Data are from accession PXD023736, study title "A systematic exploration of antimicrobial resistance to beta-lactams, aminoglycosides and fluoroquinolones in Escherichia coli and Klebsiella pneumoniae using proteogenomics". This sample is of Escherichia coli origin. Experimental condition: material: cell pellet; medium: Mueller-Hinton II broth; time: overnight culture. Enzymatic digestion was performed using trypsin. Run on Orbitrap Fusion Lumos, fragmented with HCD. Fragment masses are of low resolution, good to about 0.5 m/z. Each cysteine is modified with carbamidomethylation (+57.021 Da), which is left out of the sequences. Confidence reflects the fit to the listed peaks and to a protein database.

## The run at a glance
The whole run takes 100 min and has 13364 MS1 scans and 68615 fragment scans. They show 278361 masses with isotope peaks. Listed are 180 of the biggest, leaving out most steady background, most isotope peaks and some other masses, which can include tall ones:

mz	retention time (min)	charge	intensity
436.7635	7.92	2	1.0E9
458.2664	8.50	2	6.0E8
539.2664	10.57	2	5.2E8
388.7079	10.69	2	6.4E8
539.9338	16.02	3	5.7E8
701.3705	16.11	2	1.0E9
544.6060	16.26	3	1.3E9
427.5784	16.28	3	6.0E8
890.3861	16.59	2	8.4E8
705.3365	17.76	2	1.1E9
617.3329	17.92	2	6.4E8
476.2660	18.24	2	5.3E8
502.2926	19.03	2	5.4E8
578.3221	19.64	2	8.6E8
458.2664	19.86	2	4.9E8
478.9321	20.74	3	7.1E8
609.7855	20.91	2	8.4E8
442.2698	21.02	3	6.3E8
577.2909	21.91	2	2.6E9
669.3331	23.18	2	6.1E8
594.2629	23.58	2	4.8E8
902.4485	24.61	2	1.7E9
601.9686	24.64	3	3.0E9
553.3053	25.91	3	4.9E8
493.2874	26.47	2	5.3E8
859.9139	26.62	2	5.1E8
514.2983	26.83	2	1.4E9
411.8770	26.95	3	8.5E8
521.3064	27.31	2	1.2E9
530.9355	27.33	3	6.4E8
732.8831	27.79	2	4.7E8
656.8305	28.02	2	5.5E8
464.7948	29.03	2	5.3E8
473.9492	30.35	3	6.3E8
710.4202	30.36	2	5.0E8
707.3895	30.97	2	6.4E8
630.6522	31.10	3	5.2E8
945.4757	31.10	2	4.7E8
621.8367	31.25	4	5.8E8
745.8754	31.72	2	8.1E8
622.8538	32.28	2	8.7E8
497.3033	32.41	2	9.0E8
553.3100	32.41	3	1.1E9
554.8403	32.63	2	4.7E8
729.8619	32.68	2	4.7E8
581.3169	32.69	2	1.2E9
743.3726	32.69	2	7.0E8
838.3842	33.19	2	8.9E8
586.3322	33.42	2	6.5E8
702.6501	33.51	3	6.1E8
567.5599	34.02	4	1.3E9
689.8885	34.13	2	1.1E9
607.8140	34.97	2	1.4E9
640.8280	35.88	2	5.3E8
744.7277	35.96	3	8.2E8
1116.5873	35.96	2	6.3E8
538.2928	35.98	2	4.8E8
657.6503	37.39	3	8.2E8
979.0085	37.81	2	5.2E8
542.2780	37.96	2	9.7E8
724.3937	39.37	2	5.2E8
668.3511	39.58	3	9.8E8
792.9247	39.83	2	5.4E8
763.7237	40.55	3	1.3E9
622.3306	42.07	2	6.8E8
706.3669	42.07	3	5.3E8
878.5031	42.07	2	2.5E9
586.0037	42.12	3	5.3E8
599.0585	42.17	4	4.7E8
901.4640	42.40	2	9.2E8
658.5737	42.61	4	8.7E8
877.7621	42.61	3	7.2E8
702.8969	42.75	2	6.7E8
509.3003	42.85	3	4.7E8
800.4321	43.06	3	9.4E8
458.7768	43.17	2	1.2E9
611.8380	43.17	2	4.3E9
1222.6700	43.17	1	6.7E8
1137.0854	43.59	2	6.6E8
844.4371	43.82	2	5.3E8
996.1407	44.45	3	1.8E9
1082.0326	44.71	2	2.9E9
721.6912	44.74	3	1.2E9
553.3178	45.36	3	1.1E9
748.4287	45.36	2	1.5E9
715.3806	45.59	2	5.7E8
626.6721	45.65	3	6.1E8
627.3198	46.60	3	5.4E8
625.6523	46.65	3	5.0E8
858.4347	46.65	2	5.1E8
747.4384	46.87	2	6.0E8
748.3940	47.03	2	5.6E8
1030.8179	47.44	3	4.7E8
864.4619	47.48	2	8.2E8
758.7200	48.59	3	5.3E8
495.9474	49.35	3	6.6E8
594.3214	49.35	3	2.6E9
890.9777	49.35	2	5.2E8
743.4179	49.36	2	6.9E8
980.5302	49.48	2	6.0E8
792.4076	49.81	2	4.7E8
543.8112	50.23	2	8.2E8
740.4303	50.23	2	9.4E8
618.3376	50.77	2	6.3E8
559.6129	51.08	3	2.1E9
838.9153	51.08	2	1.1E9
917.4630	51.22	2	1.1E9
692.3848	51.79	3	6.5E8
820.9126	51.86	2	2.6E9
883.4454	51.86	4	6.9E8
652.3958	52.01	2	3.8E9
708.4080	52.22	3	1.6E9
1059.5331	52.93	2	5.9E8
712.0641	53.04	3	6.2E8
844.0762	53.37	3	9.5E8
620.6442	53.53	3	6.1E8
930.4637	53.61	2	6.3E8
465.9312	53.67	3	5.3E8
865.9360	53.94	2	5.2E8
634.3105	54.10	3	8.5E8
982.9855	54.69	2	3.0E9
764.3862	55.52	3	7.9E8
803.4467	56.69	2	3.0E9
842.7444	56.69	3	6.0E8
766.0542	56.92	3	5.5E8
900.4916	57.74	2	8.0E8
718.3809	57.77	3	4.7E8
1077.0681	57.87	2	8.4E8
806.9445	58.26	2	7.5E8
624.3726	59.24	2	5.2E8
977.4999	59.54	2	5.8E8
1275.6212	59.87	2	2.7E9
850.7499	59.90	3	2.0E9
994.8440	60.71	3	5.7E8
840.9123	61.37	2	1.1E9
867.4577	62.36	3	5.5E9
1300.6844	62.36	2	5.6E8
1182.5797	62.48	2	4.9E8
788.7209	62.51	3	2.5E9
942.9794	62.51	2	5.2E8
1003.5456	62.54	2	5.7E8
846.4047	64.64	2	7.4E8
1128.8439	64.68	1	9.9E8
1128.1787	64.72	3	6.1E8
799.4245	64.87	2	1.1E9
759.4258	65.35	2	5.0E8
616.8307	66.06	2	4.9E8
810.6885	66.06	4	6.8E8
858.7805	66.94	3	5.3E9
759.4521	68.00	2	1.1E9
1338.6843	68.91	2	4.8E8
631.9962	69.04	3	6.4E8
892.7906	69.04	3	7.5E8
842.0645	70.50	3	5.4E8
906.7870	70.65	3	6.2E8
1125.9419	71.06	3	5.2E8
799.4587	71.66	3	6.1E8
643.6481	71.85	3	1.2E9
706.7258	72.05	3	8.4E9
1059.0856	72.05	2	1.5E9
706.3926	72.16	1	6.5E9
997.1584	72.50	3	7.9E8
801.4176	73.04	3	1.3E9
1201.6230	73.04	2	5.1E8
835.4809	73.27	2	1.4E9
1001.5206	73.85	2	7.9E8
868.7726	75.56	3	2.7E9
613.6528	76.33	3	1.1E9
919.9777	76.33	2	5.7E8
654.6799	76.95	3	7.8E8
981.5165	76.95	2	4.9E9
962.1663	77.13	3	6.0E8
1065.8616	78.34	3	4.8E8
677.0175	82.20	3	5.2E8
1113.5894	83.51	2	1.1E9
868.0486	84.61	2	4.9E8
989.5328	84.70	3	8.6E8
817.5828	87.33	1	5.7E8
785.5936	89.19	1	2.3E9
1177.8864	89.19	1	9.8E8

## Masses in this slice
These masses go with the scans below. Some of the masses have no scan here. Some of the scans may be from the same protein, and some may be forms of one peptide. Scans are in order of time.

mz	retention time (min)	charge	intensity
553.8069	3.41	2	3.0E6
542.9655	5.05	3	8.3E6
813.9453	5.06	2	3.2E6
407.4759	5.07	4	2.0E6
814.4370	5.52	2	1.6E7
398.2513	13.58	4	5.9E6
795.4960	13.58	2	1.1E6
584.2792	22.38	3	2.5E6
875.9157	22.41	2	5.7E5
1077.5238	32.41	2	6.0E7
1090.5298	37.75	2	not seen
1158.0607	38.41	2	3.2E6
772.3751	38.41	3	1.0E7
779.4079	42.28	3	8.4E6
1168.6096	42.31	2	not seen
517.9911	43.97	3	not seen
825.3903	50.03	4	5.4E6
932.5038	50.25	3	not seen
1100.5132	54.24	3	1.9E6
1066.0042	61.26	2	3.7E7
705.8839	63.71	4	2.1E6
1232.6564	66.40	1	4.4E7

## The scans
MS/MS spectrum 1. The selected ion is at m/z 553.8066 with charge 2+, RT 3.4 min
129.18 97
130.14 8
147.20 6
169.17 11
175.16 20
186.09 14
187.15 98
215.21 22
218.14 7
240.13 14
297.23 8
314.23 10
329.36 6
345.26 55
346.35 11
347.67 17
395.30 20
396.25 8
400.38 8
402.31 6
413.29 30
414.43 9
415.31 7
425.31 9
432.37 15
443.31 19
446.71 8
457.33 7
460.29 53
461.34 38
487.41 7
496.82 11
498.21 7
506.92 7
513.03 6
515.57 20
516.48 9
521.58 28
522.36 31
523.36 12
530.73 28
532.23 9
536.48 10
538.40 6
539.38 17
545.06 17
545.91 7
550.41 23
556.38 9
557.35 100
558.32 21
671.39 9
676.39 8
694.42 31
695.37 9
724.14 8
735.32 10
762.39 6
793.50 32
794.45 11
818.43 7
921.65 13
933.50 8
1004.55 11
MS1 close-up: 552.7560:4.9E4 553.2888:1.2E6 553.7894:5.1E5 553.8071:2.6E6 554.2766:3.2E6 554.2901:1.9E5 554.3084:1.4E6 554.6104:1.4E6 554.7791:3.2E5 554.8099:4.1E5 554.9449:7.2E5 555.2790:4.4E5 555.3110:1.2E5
Annotated peaks: y1+ +R (175.16) | y3+ +GI (345.26) | y4+ +N[Deamidated] (460.29) | y5+ +P (557.35) | y6+ +H (694.42) | y6++ (347.67) | y7+ +V (793.50) | y8+ +K (921.65) | b2+ +GQ (186.09) | b3+ +K (314.23) | b4+ +V (413.29) | b5+ +H (550.41) | b7+ +PN[Deamidated] (762.39) | y4-NH3+ (443.31) | y6-H2O+ (676.39) | b2-NH3+ (169.17) | b3-NH3+ (297.23) | b4-H2O+ (395.30) | parent-H2O++ (545.06) | b4+ 13C (414.43) | y5+ 13C (558.32) | y6+ 13C (695.37) | y7+ 13C (794.45)
Plausible peptides:
* GQKVHPN[Deamidated]GIR: 0.98

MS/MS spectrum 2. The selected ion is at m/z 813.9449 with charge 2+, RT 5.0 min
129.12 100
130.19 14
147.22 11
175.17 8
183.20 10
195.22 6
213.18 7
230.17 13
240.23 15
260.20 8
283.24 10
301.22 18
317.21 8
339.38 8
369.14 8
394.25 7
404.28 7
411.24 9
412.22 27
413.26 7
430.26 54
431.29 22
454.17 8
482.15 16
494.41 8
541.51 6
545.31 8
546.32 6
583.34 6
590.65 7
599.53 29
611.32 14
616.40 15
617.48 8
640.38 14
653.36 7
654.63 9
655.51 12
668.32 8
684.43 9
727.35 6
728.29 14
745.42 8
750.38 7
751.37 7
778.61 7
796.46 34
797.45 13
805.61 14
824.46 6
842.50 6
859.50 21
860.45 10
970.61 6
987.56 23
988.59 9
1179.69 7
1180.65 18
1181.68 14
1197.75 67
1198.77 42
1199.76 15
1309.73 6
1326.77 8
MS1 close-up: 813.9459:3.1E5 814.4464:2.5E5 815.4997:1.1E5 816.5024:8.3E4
Annotated peaks: y1+ +K (147.22) | y2+ +L (260.20) | y3+ +G (317.21) | y4+ +N (431.29) | y5+ +N (545.31) | y6+ +A (616.40) | y7+ +E (745.42) | y8+ +N (859.50) | y9+ +K (987.56) | y9++ (494.41) | y11+ +PI (1197.75) | y11++ (599.53) | y12+ +E (1326.77) | y14++ +TK (778.61) | b3+ +ATK (301.22) | b4+ +E (430.26) | b6+ +PI (640.38) | b13++ (684.43) | y1-H2O+ (129.12) | y7-H2O+ (727.35) | y8-NH3+ (842.50) | y9-NH3+ (970.61) | y11-NH3+ (1180.65) | y12-NH3+ (1309.73) | b3-H2O+ (283.24) | b4-H2O+ (412.22) | b7-H2O+ (750.38) | b7-NH3+ (751.37) | y8+ 13C (860.45) | y9+ 13C (988.59) | y11-NH3+ 13C (1181.68) | y11+ 13C (1198.77)
Plausible peptides:
* ATKEPIKNEANNGLK: 0.99

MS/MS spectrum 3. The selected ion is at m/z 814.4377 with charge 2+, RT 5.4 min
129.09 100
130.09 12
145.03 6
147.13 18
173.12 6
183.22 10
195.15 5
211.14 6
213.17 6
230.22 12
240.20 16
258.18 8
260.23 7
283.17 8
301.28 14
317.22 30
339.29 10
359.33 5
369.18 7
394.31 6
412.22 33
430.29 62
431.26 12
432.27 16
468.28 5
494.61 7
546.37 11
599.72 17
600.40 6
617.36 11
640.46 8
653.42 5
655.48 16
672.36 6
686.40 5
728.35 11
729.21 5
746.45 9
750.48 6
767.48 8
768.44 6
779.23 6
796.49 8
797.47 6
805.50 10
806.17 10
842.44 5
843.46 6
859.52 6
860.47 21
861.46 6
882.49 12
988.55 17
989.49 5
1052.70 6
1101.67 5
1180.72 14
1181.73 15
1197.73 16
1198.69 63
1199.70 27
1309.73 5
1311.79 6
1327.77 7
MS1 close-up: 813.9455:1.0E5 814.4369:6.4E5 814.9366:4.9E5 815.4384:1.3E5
Against scan 2, this peptide measures about 0.99 Da heavier. Shared peaks include scan 2's b3+, b4+, b6+, y1+, y2+ and y3+.
Annotated peaks: y1+ +K (147.13) | y2+ +L (260.23) | y3+ +G (317.22) | y4+ +N[Deamidated] (432.27) | y5+ +N (546.37) | y6+ +A (617.36) | y7+ +E (746.45) | y8+ +N (860.47) | y9+ +K (988.55) | y10+ +I (1101.67) | y11+ +P (1198.69) | y12+ +E (1327.77) | b2+ +AT (173.12) | b3+ +K (301.28) | b4+ +E (430.29) | b6+ +PI (640.46) | b8+ +KN (882.49) | b12+ (1311.79) | y1-H2O+ (129.09) | y8-H2O+ (842.44) | y8-NH3+ (843.46) | y11-H2O+ (1180.72) | y11-NH3+ (1181.73) | y12-H2O+ (1309.73) | y12-H2O++ (655.48) | b3-H2O+ (283.17) | b4-H2O+ (412.22) | b7-H2O+ (750.48) | a2+ (145.03) | y7-H2O+ or y13++ (728.35) | parent-H2O++ (805.50) | b4+ 13C (431.26) | y8+ 13C (861.46) | y9+ 13C (989.49) | y11+ 13C (1199.70)
Plausible peptides:
* ATKEPIKNEANN[Deamidated]GLK: 0.80
* ATKEPIKNEAN[Deamidated]NGLK: 0.20

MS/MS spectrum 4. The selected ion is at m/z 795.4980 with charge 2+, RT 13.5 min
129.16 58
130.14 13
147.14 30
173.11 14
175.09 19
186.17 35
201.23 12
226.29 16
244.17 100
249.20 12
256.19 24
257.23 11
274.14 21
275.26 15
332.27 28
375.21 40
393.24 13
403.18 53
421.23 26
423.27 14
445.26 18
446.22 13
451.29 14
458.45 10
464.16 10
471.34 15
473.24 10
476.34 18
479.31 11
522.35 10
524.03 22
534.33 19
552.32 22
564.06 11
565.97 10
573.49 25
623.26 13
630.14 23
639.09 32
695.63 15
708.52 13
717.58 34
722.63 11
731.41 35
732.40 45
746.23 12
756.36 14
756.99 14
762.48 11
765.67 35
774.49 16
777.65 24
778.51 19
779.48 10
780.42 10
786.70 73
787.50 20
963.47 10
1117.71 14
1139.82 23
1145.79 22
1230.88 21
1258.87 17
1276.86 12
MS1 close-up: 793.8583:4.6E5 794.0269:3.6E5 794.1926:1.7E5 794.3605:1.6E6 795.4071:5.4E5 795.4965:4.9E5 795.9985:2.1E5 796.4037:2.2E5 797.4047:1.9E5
Annotated peaks: y1+ +K (147.14) | y2+ +K (275.26) | y3+ +G (332.27) | y4+ +I (445.26) | y11+ (1139.82) | y12+ +H (1276.86) | y12++ (639.09) | y13++ +I (695.63) | y14++ +T (746.23) | b2+ +VT (201.23) | b4+ +IH (451.29) | b5+ +T (552.32) | b6+ +A (623.26) | b10++ (524.03) | b11+ +V (1145.79) | b11++ (573.49) | b12+ +I (1258.87) | b14++ +GK (722.63) | y1-H2O+ (129.16) | b5-H2O+ (534.33) | b7-NH3+ (762.48) | a2+ (173.11) | a4+ (423.27) | a11+ (1117.71) | b12++ or y12-H2O++ (630.14) | parent-H2O++ (786.70)
Plausible peptides:
* VTIHTARPGIVIGKK: 0.99

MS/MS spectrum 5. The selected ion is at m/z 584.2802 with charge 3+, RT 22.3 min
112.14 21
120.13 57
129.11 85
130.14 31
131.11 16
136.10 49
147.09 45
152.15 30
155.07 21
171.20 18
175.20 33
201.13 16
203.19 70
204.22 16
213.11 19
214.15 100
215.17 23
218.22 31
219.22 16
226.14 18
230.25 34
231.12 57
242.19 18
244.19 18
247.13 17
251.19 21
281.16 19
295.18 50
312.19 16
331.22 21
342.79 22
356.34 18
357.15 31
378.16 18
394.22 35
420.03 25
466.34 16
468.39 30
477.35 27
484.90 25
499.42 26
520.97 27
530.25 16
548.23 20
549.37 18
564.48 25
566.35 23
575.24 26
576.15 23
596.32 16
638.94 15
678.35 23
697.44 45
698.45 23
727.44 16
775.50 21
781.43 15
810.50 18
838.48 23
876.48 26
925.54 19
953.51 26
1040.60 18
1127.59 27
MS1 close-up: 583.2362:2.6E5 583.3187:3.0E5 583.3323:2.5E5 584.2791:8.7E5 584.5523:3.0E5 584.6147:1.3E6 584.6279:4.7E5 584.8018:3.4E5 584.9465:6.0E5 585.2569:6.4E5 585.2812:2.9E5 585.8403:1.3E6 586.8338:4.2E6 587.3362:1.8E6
Annotated peaks: y1+ +K (147.09) | y2+ +A (218.22) | y3+ +I (331.22) | y4+ +H (468.39) | y7+ +GQQ (781.43) | y8+ +G (838.48) | y8++ (420.03) | y9+ +N[Deamidated] (953.51) | y9++ (477.35) | y10+ +S (1040.60) | y10++ (520.97) | y11+ +S (1127.59) | y11++ (564.48) | b2+ +FM[Oxidation] (295.18) | b3+ +V (394.22) | y1-H2O+ (129.11) | y2-NH3+ (201.13) | y5+ or a5+ (596.32) | imm. F (120.13)
Plausible peptides:
* FM[Oxidation]VMVSSN[Deamidated]GGQQHIAK: 0.99

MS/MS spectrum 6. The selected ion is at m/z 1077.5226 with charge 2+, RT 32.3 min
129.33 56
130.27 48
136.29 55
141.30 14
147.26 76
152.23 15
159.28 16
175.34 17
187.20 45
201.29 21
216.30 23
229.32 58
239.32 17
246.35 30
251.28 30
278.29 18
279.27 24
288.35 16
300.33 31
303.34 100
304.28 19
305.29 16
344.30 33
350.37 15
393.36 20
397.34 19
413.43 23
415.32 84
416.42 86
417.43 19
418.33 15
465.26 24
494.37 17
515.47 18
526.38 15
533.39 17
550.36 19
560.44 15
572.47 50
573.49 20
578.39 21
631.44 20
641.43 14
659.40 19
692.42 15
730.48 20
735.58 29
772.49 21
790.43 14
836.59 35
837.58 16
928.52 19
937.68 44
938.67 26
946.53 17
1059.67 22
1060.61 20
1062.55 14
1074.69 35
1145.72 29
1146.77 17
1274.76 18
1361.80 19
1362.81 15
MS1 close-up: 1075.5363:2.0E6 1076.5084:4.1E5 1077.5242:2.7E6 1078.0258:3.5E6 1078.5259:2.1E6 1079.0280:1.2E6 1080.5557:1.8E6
Annotated peaks: y1+ +K (147.26) | y2+ +V (246.35) | y3+ +G (303.34) | y4+ +I (416.42) | y5+ +V (515.47) | y6+ +G (572.47) | y7+ +Y (735.58) | y8+ +T (836.59) | y9+ +T (937.68) | y10+ +H (1074.69) | y11+ +A (1145.72) | y12+ +E (1274.76) | y13+ +S (1361.80) | b2+ +AD (187.20) | b3+ +I (300.33) | b4+ +D (415.32) | b5+ +Y (578.39) | b6+ +N (692.42) | y2-NH3+ (229.32) | b4-H2O+ (397.34) | b5-H2O+ (560.44) | b10-H2O+ (1062.55) | a2+ (159.28) | a5+ (550.36) | imm. Y (136.29) | y4+ 13C (417.43) | y8+ 13C (837.58) | y9+ 13C (938.67) | y11+ 13C (1146.77) | y13+ 13C (1362.81)
Plausible peptides:
* ADIDYNTSEAHTTYGVIGVK: 0.99

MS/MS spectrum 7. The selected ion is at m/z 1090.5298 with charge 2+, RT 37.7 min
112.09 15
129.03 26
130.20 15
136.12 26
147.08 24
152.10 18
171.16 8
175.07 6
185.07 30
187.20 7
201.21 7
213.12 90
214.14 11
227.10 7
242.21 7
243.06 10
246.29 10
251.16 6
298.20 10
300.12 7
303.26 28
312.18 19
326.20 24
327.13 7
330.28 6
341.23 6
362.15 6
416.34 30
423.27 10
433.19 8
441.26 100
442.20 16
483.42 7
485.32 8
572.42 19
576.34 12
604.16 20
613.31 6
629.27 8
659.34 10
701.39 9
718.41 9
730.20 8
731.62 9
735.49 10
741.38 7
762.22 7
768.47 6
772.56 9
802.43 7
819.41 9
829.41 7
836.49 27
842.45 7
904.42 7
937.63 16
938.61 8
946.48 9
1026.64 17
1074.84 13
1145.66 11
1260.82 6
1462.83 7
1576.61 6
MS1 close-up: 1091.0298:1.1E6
Relative to scan 6, the neutral mass is about 26.01 Da heavier. The peaks in common include scan 6's y2+, y3+, y4+, y6+, y7+, y8+, y9+ and y11+. Moved by the same mass: that scan's b2+ to 213.12, b3+ to 326.20, b4+ to 441.26, b5+ to 604.16.
Annotated peaks: y1+ +K (147.08) | y2+ +V (246.29) | y3+ +G (303.26) | y4+ +I (416.34) | y6+ +GV (572.42) | y7+ +Y (735.49) | y8+ +T (836.49) | y9+ +T (937.63) | y11+ +AH (1145.66) | y14+ +TSE (1462.83) | b2+ +[Delta:H(2)C(2)]-AD (213.12) | b3+ +I (326.20) | b4+ +D (441.26) | b5+ +Y (604.16) | b7+ +NT (819.41) | b4-H2O+ (423.27) | b6-NH3+ (701.39) | b7-NH3+ (802.43) | a2+ (185.07) | a3+ (298.20) | a5+ (576.34) | b6+ or y7-NH3+ (718.41) | imm. Y (136.12) | b4+ 13C (442.20) | y9+ 13C (938.61)
Plausible peptides:
* [Delta:H(2)C(2)]-ADIDYNTSEAHTTYGVIGVK: 0.90

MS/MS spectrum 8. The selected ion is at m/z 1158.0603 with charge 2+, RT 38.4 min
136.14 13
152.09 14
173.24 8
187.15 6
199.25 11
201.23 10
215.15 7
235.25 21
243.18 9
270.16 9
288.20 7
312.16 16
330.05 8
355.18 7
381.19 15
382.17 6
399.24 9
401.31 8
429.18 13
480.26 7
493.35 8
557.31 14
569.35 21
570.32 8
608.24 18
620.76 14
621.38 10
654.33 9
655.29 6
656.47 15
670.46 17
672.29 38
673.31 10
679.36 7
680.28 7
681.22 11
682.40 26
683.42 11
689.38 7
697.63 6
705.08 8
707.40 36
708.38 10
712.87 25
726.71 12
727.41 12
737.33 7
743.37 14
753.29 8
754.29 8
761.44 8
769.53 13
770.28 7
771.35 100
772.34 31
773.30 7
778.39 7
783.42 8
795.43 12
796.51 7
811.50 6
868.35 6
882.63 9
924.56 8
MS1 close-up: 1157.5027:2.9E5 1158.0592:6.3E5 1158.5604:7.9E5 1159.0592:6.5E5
Annotated peaks: y2+ +SE (235.25) | y6+ (621.38) | b4+ (429.18) | b5+ +Q (557.31) | b6+ +D (672.29) | b7+ +V (771.35) | b8+ +P (868.35) | b12++ (670.46) | b6-H2O+ (654.33) | b7-H2O+ (753.29) | a7+ (743.37) | b6+ 13C (673.31) | b7+ 13C (772.34)
Plausible peptides:
* SGM[Oxidation]HQDVPKEDVIIESVTVSE: 0.99

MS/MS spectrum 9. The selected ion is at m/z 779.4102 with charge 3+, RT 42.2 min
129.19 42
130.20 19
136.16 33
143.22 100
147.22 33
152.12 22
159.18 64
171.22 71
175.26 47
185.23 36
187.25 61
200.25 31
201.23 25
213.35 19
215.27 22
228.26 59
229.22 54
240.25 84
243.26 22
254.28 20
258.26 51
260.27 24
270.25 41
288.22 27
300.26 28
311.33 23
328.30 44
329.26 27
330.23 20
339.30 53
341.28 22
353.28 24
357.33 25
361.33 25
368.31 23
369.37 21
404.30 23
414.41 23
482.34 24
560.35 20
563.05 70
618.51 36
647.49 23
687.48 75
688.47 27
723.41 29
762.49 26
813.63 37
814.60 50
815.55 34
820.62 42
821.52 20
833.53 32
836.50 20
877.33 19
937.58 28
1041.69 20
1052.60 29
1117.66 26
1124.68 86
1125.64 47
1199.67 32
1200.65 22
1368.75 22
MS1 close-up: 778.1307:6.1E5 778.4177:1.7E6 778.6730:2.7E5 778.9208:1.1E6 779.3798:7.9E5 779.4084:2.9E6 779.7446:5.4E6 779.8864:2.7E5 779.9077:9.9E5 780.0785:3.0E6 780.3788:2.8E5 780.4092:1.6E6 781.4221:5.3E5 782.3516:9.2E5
Annotated peaks: y1+ +K (147.22) | y2+ +L (260.27) | y3+ +T (361.33) | y6+ +NTA (647.49) | y7+ +D (762.49) | y8+ +A (833.53) | y11+ +PGH (1124.68) | y11++ (563.05) | y13+ +DE (1368.75) | y16++ +GTI (820.62) | y17++ +L (877.33) | b2+ +AV (171.22) | b3+ +S (258.26) | b4+ +V (357.33) | y1-H2O+ (129.19) | y2-NH3+ (243.26) | y4-H2O+ (414.41) | b3-H2O+ (240.25) | b4-H2O+ (339.30) | b17-H2O++ (836.50) | a2+ (143.22) | y11+ 13C (1125.64)
Plausible peptides:
* AVSVLNLGTIDEPGHADNTATLK: 0.99

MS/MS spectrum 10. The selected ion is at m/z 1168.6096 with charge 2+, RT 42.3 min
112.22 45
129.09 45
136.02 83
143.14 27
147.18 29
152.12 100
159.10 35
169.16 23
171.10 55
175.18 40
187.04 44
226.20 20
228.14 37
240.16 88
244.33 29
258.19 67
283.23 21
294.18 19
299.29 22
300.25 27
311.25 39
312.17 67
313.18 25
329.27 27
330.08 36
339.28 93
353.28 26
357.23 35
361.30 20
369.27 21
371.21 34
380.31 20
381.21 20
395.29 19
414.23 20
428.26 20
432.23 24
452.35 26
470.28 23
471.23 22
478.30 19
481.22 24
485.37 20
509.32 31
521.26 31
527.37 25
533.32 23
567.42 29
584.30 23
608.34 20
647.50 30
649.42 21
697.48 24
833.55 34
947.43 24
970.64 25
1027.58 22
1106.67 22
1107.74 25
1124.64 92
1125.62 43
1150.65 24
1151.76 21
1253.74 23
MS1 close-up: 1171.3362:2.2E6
Same neutral mass as scan 9, in a different charge state and at about the same time. The peaks in common include scan 9's b2+, b3+, b4+, y1+, y3+, y6+, y8+ and y11+.
Annotated peaks: y1+ +K (147.18) | y3+ +TL (361.30) | y4+ +A (432.23) | y5+ +T (533.32) | y6+ +N (647.50) | y8+ +AD (833.55) | y9+ +H (970.64) | y10+ +G (1027.58) | y11+ +P (1124.64) | y12+ +E (1253.74) | b2+ +AV (171.10) | b3+ +S (258.19) | b4+ +V (357.23) | b5+ +L (470.28) | b6+ +N (584.30) | b7+ +L (697.48) | y1-H2O+ (129.09) | y4-H2O+ (414.23) | b3-H2O+ (240.16) | b4-H2O+ (339.28) | b5-H2O+ (452.35) | b6-NH3+ (567.42) | a2+ (143.14) | a4+ (329.27) | y11+ 13C (1125.62)
Plausible peptides:
* AVSVLNLGTIDEPGHADNTATLK: 0.99

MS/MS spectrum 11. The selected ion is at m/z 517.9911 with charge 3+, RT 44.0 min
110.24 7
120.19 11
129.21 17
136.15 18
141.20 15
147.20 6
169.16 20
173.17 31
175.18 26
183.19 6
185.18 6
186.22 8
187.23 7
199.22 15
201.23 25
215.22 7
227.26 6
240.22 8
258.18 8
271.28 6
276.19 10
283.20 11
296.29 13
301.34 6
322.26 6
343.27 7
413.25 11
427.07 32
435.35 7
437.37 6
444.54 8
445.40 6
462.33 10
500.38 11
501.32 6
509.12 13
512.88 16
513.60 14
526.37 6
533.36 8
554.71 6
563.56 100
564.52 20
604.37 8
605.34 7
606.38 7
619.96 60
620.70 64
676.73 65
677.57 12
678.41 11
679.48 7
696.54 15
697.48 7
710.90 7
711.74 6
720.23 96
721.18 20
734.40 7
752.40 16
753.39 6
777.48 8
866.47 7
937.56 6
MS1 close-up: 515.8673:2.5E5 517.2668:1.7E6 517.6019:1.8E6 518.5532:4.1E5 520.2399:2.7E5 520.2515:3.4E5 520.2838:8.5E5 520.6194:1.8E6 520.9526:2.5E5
Annotated peaks: y1+ +R (175.18) | y4+ +LVL (500.38) | y6+ +PV (696.54) | y7++ +R (427.07) | y9++ +GD (512.88) | y10++ +T (563.56) | y11++ +I (619.96) | y12++ +I (676.73) | y13++ +S (720.23) | b2+ +LS (201.23) | y2-NH3+ (271.28) | b2-H2O+ (183.19) | b3-H2O+ (296.29) | a2+ (173.17) | y6+ 13C (697.48)
Plausible peptides:
* LSIITGDRPVLVLR: 0.99

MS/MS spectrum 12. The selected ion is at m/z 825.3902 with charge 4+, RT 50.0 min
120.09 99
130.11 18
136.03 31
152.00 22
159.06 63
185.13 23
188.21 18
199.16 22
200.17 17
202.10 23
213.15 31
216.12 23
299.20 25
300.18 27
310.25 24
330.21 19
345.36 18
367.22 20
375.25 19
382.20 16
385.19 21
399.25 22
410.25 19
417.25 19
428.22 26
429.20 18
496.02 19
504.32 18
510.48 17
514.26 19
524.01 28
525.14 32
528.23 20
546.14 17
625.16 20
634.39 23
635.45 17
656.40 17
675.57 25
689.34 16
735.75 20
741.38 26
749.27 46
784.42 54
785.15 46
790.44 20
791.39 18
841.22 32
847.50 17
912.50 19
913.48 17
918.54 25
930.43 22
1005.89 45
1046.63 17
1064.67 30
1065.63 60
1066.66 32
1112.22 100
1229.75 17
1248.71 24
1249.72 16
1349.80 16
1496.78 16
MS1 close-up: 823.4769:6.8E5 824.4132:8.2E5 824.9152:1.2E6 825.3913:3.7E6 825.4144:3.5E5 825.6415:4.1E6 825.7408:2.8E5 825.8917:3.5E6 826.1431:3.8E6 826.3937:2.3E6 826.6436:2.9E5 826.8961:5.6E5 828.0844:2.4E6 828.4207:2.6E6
Annotated peaks: y2+ +YK (310.25) | y5+ +PQV (634.39) | y6+ +R (790.44) | y7+ +G (847.50) | y8+ +A (918.54) | y9+ +Q (1046.63) | y9++ (524.01) | y11+ +SD (1248.71) | y12+ +T (1349.80) | y12++ (675.57) | y13+ +F (1496.78) | y13++ (749.27) | y14++ +A (784.42) | y15++ +L (841.22) | y18++ +SQN (1005.89) | b2+ +SN (202.10) | b4+ +NT (417.25) | b5+ +E (546.14) | b8+ +PTW (930.43) | y1-NH3+ (130.11) | b2-NH3+ (185.13) | b3-NH3+ (299.20) | b4-H2O+ (399.25) | b5-H2O+ (528.23) | y11++ or b6-H2O+ (625.16) | imm. F (120.09) | imm. Y (136.03) | imm. W (159.06) | y11+ 13C (1249.72)
Plausible peptides:
* SNNTEPTWFPDSQNLAFTSDQAGRPQVYK: 0.99

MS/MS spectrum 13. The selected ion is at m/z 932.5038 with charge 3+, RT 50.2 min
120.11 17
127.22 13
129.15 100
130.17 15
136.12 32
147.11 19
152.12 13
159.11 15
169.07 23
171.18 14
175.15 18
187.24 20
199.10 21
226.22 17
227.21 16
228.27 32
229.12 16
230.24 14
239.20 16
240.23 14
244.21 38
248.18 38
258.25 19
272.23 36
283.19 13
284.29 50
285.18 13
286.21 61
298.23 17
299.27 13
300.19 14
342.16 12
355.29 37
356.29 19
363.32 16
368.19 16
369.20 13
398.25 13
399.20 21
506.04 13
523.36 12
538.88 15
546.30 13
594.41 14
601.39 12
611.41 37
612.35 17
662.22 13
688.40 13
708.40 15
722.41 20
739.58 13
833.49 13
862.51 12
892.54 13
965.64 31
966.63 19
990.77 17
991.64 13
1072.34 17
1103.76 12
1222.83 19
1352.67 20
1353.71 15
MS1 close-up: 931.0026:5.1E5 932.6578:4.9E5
Annotated peaks: y1+ +K (147.11) | y2+ +P (244.21) | y6+ (611.41) | y7+ +K (739.58) | y9+ +PE (965.64) | y11+ +EQ (1222.83) | b2+ +VW (286.21) | b3+ +I (399.20) | b4+ +F (546.30) | y1-H2O+ (129.15) | y2-H2O+ (226.22) | y3-NH3+ (355.29) | y6-NH3+ (594.41) | a2+ (258.25) | imm. F (120.11) | imm. W (159.11) | y6+ 13C (612.35) | y9+ 13C (966.63)
Plausible peptides:
* VWIFKGEILGGMAAVEQPEKPAAQPK selected as M+1: 0.85
* anything else: 0.15

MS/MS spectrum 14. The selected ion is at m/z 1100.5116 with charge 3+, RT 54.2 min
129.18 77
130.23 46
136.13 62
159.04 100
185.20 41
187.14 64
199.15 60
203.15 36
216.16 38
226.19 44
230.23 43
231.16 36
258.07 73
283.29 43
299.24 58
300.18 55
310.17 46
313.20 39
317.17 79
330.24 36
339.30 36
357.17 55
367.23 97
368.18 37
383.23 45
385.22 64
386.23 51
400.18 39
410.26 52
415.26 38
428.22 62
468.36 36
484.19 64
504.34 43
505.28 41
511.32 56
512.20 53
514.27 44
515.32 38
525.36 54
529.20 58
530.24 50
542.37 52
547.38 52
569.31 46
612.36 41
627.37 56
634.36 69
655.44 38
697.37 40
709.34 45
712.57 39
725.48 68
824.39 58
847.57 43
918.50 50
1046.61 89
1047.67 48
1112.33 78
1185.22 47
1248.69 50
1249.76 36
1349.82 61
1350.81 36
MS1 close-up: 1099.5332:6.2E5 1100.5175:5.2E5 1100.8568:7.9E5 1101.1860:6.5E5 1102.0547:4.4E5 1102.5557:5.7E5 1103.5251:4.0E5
Relative to scan 12, the neutral mass is about 0.98 Da heavier. Recurring here: that scan's y2+, y5+, y7+, y8+, y9+, y11+ and y12+.
Annotated peaks: y2+ +YK (310.17) | y5+ +PQV (634.36) | y7+ +GR (847.57) | y8+ +A (918.50) | y9+ +Q (1046.61) | y11+ +SD (1248.69) | y12+ +T (1349.82) | y19+++ (709.34) | y21++ +FP (1185.22) | b2+ +SN[Deamidated] (203.15) | b3+ +N (317.17) | b5+ +TE (547.38) | y1-H2O+ (129.18) | imm. Y (136.13) | imm. W (159.04) | y9+ 13C (1047.67) | y11+ 13C (1249.76) | y12+ 13C (1350.81)
Plausible peptides:
* SN[Deamidated]NTEPTWFPDSQNLAFTSDQAGRPQVYK: 0.60
* SNN[Deamidated]TEPTWFPDSQNLAFTSDQAGRPQVYK: 0.25
* anything else: 0.15

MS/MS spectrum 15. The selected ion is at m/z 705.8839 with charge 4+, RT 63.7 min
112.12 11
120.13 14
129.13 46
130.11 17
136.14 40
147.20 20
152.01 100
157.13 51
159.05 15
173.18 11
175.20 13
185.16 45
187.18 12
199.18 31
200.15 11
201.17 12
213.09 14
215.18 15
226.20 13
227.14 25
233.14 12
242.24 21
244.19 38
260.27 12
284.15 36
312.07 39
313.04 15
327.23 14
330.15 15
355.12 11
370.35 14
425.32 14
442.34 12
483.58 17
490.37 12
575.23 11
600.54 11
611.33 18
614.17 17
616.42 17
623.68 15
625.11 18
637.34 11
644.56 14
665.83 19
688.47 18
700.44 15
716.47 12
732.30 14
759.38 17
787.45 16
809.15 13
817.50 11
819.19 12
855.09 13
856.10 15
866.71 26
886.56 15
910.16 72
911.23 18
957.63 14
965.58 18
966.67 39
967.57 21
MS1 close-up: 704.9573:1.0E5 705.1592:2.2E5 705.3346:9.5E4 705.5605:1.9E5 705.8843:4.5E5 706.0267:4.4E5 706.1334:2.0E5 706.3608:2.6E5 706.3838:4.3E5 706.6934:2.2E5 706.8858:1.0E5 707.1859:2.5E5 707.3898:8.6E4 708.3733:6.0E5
Annotated peaks: y1+ +K (147.20) | y2+ +P (244.19) | y6+ (611.33) | y9+ +PEK (965.58) | y17++ (855.09) | b2+ +[Delta:H(2)C(2)]-VW (312.07) | b3+ +I (425.32) | b5+ +FK (700.44) | b7+ +GE (886.56) | y1-H2O+ (129.13) | y2-H2O+ (226.20) | y2-NH3+ (227.14) | a2+ (284.15) | y7++ or b6-H2O++ (370.35) | imm. F (120.13) | imm. W (159.05)
Plausible peptides:
* [Delta:H(2)C(2)]-VWIFKGEILGGMAAVEQPEKPAAQPK: 0.85
* anything else: 0.15

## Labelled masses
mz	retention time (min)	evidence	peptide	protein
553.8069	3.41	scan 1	GQKVHPN[Deamidated]GIR	rpsC
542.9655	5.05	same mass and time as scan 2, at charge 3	ATKEPIKNEANNGLK	ppiB
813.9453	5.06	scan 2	ATKEPIKNEANNGLK	ppiB
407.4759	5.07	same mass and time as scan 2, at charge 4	ATKEPIKNEANNGLK	ppiB
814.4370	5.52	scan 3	ATKEPIKNEANN[Deamidated]GLK (site uncertain)	ppiB
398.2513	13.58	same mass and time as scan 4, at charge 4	VTIHTARPGIVIGKK	rpsC
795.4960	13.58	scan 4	VTIHTARPGIVIGKK	rpsC
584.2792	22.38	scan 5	FM[Oxidation]VMVSSN[Deamidated]GGQQHIAK	tolB
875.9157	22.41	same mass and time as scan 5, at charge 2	FM[Oxidation]VMVSSN[Deamidated]GGQQHIAK	tolB
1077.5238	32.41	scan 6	ADIDYNTSEAHTTYGVIGVK	rpsC
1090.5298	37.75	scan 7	[Delta:H(2)C(2)]-ADIDYNTSEAHTTYGVIGVK	rpsC
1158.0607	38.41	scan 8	SGM[Oxidation]HQDVPKEDVIIESVTVSE	ppiB
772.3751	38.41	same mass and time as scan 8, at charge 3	SGM[Oxidation]HQDVPKEDVIIESVTVSE	ppiB
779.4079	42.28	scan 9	AVSVLNLGTIDEPGHADNTATLK	yfdQ
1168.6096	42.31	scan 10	AVSVLNLGTIDEPGHADNTATLK	yfdQ
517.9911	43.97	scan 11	LSIITGDRPVLVLR	yfdQ
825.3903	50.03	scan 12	SNNTEPTWFPDSQNLAFTSDQAGRPQVYK	tolB
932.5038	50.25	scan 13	VWIFKGEILGGMAAVEQPEKPAAQPK selected as M+1	rpsC
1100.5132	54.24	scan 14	SN[Deamidated]NTEPTWFPDSQNLAFTSDQAGRPQVYK (site uncertain)	tolB
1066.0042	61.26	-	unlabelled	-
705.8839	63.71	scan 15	[Delta:H(2)C(2)]-VWIFKGEILGGMAAVEQPEKPAAQPK	rpsC
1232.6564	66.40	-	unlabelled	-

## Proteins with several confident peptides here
- Scans 1, 4, 6, 7, 13 and 15: 4 peptides of Small ribosomal subunit protein uS3 (rpsC, P0A7V5). These scans cover residues 2-11, 66-80 and 180-225 of its 233 residues.
- Scans 2, 3 and 8: 2 peptides of Peptidyl-prolyl cis-trans isomerase B (ppiB, P23869). These scans cover residues 63-77 and 144-164 of its 164 residues.
- Scans 5, 12 and 14: 2 peptides of Tol-Pal system protein TolB (tolB, P0A857). These scans cover residues 288-316 and 345-360 of its 430 residues.
- Scans 9, 10 and 11: 2 peptides of Uncharacterized protein YfdQ (yfdQ, P76513). These scans cover residues 90-112 and 224-237 of its 274 residues.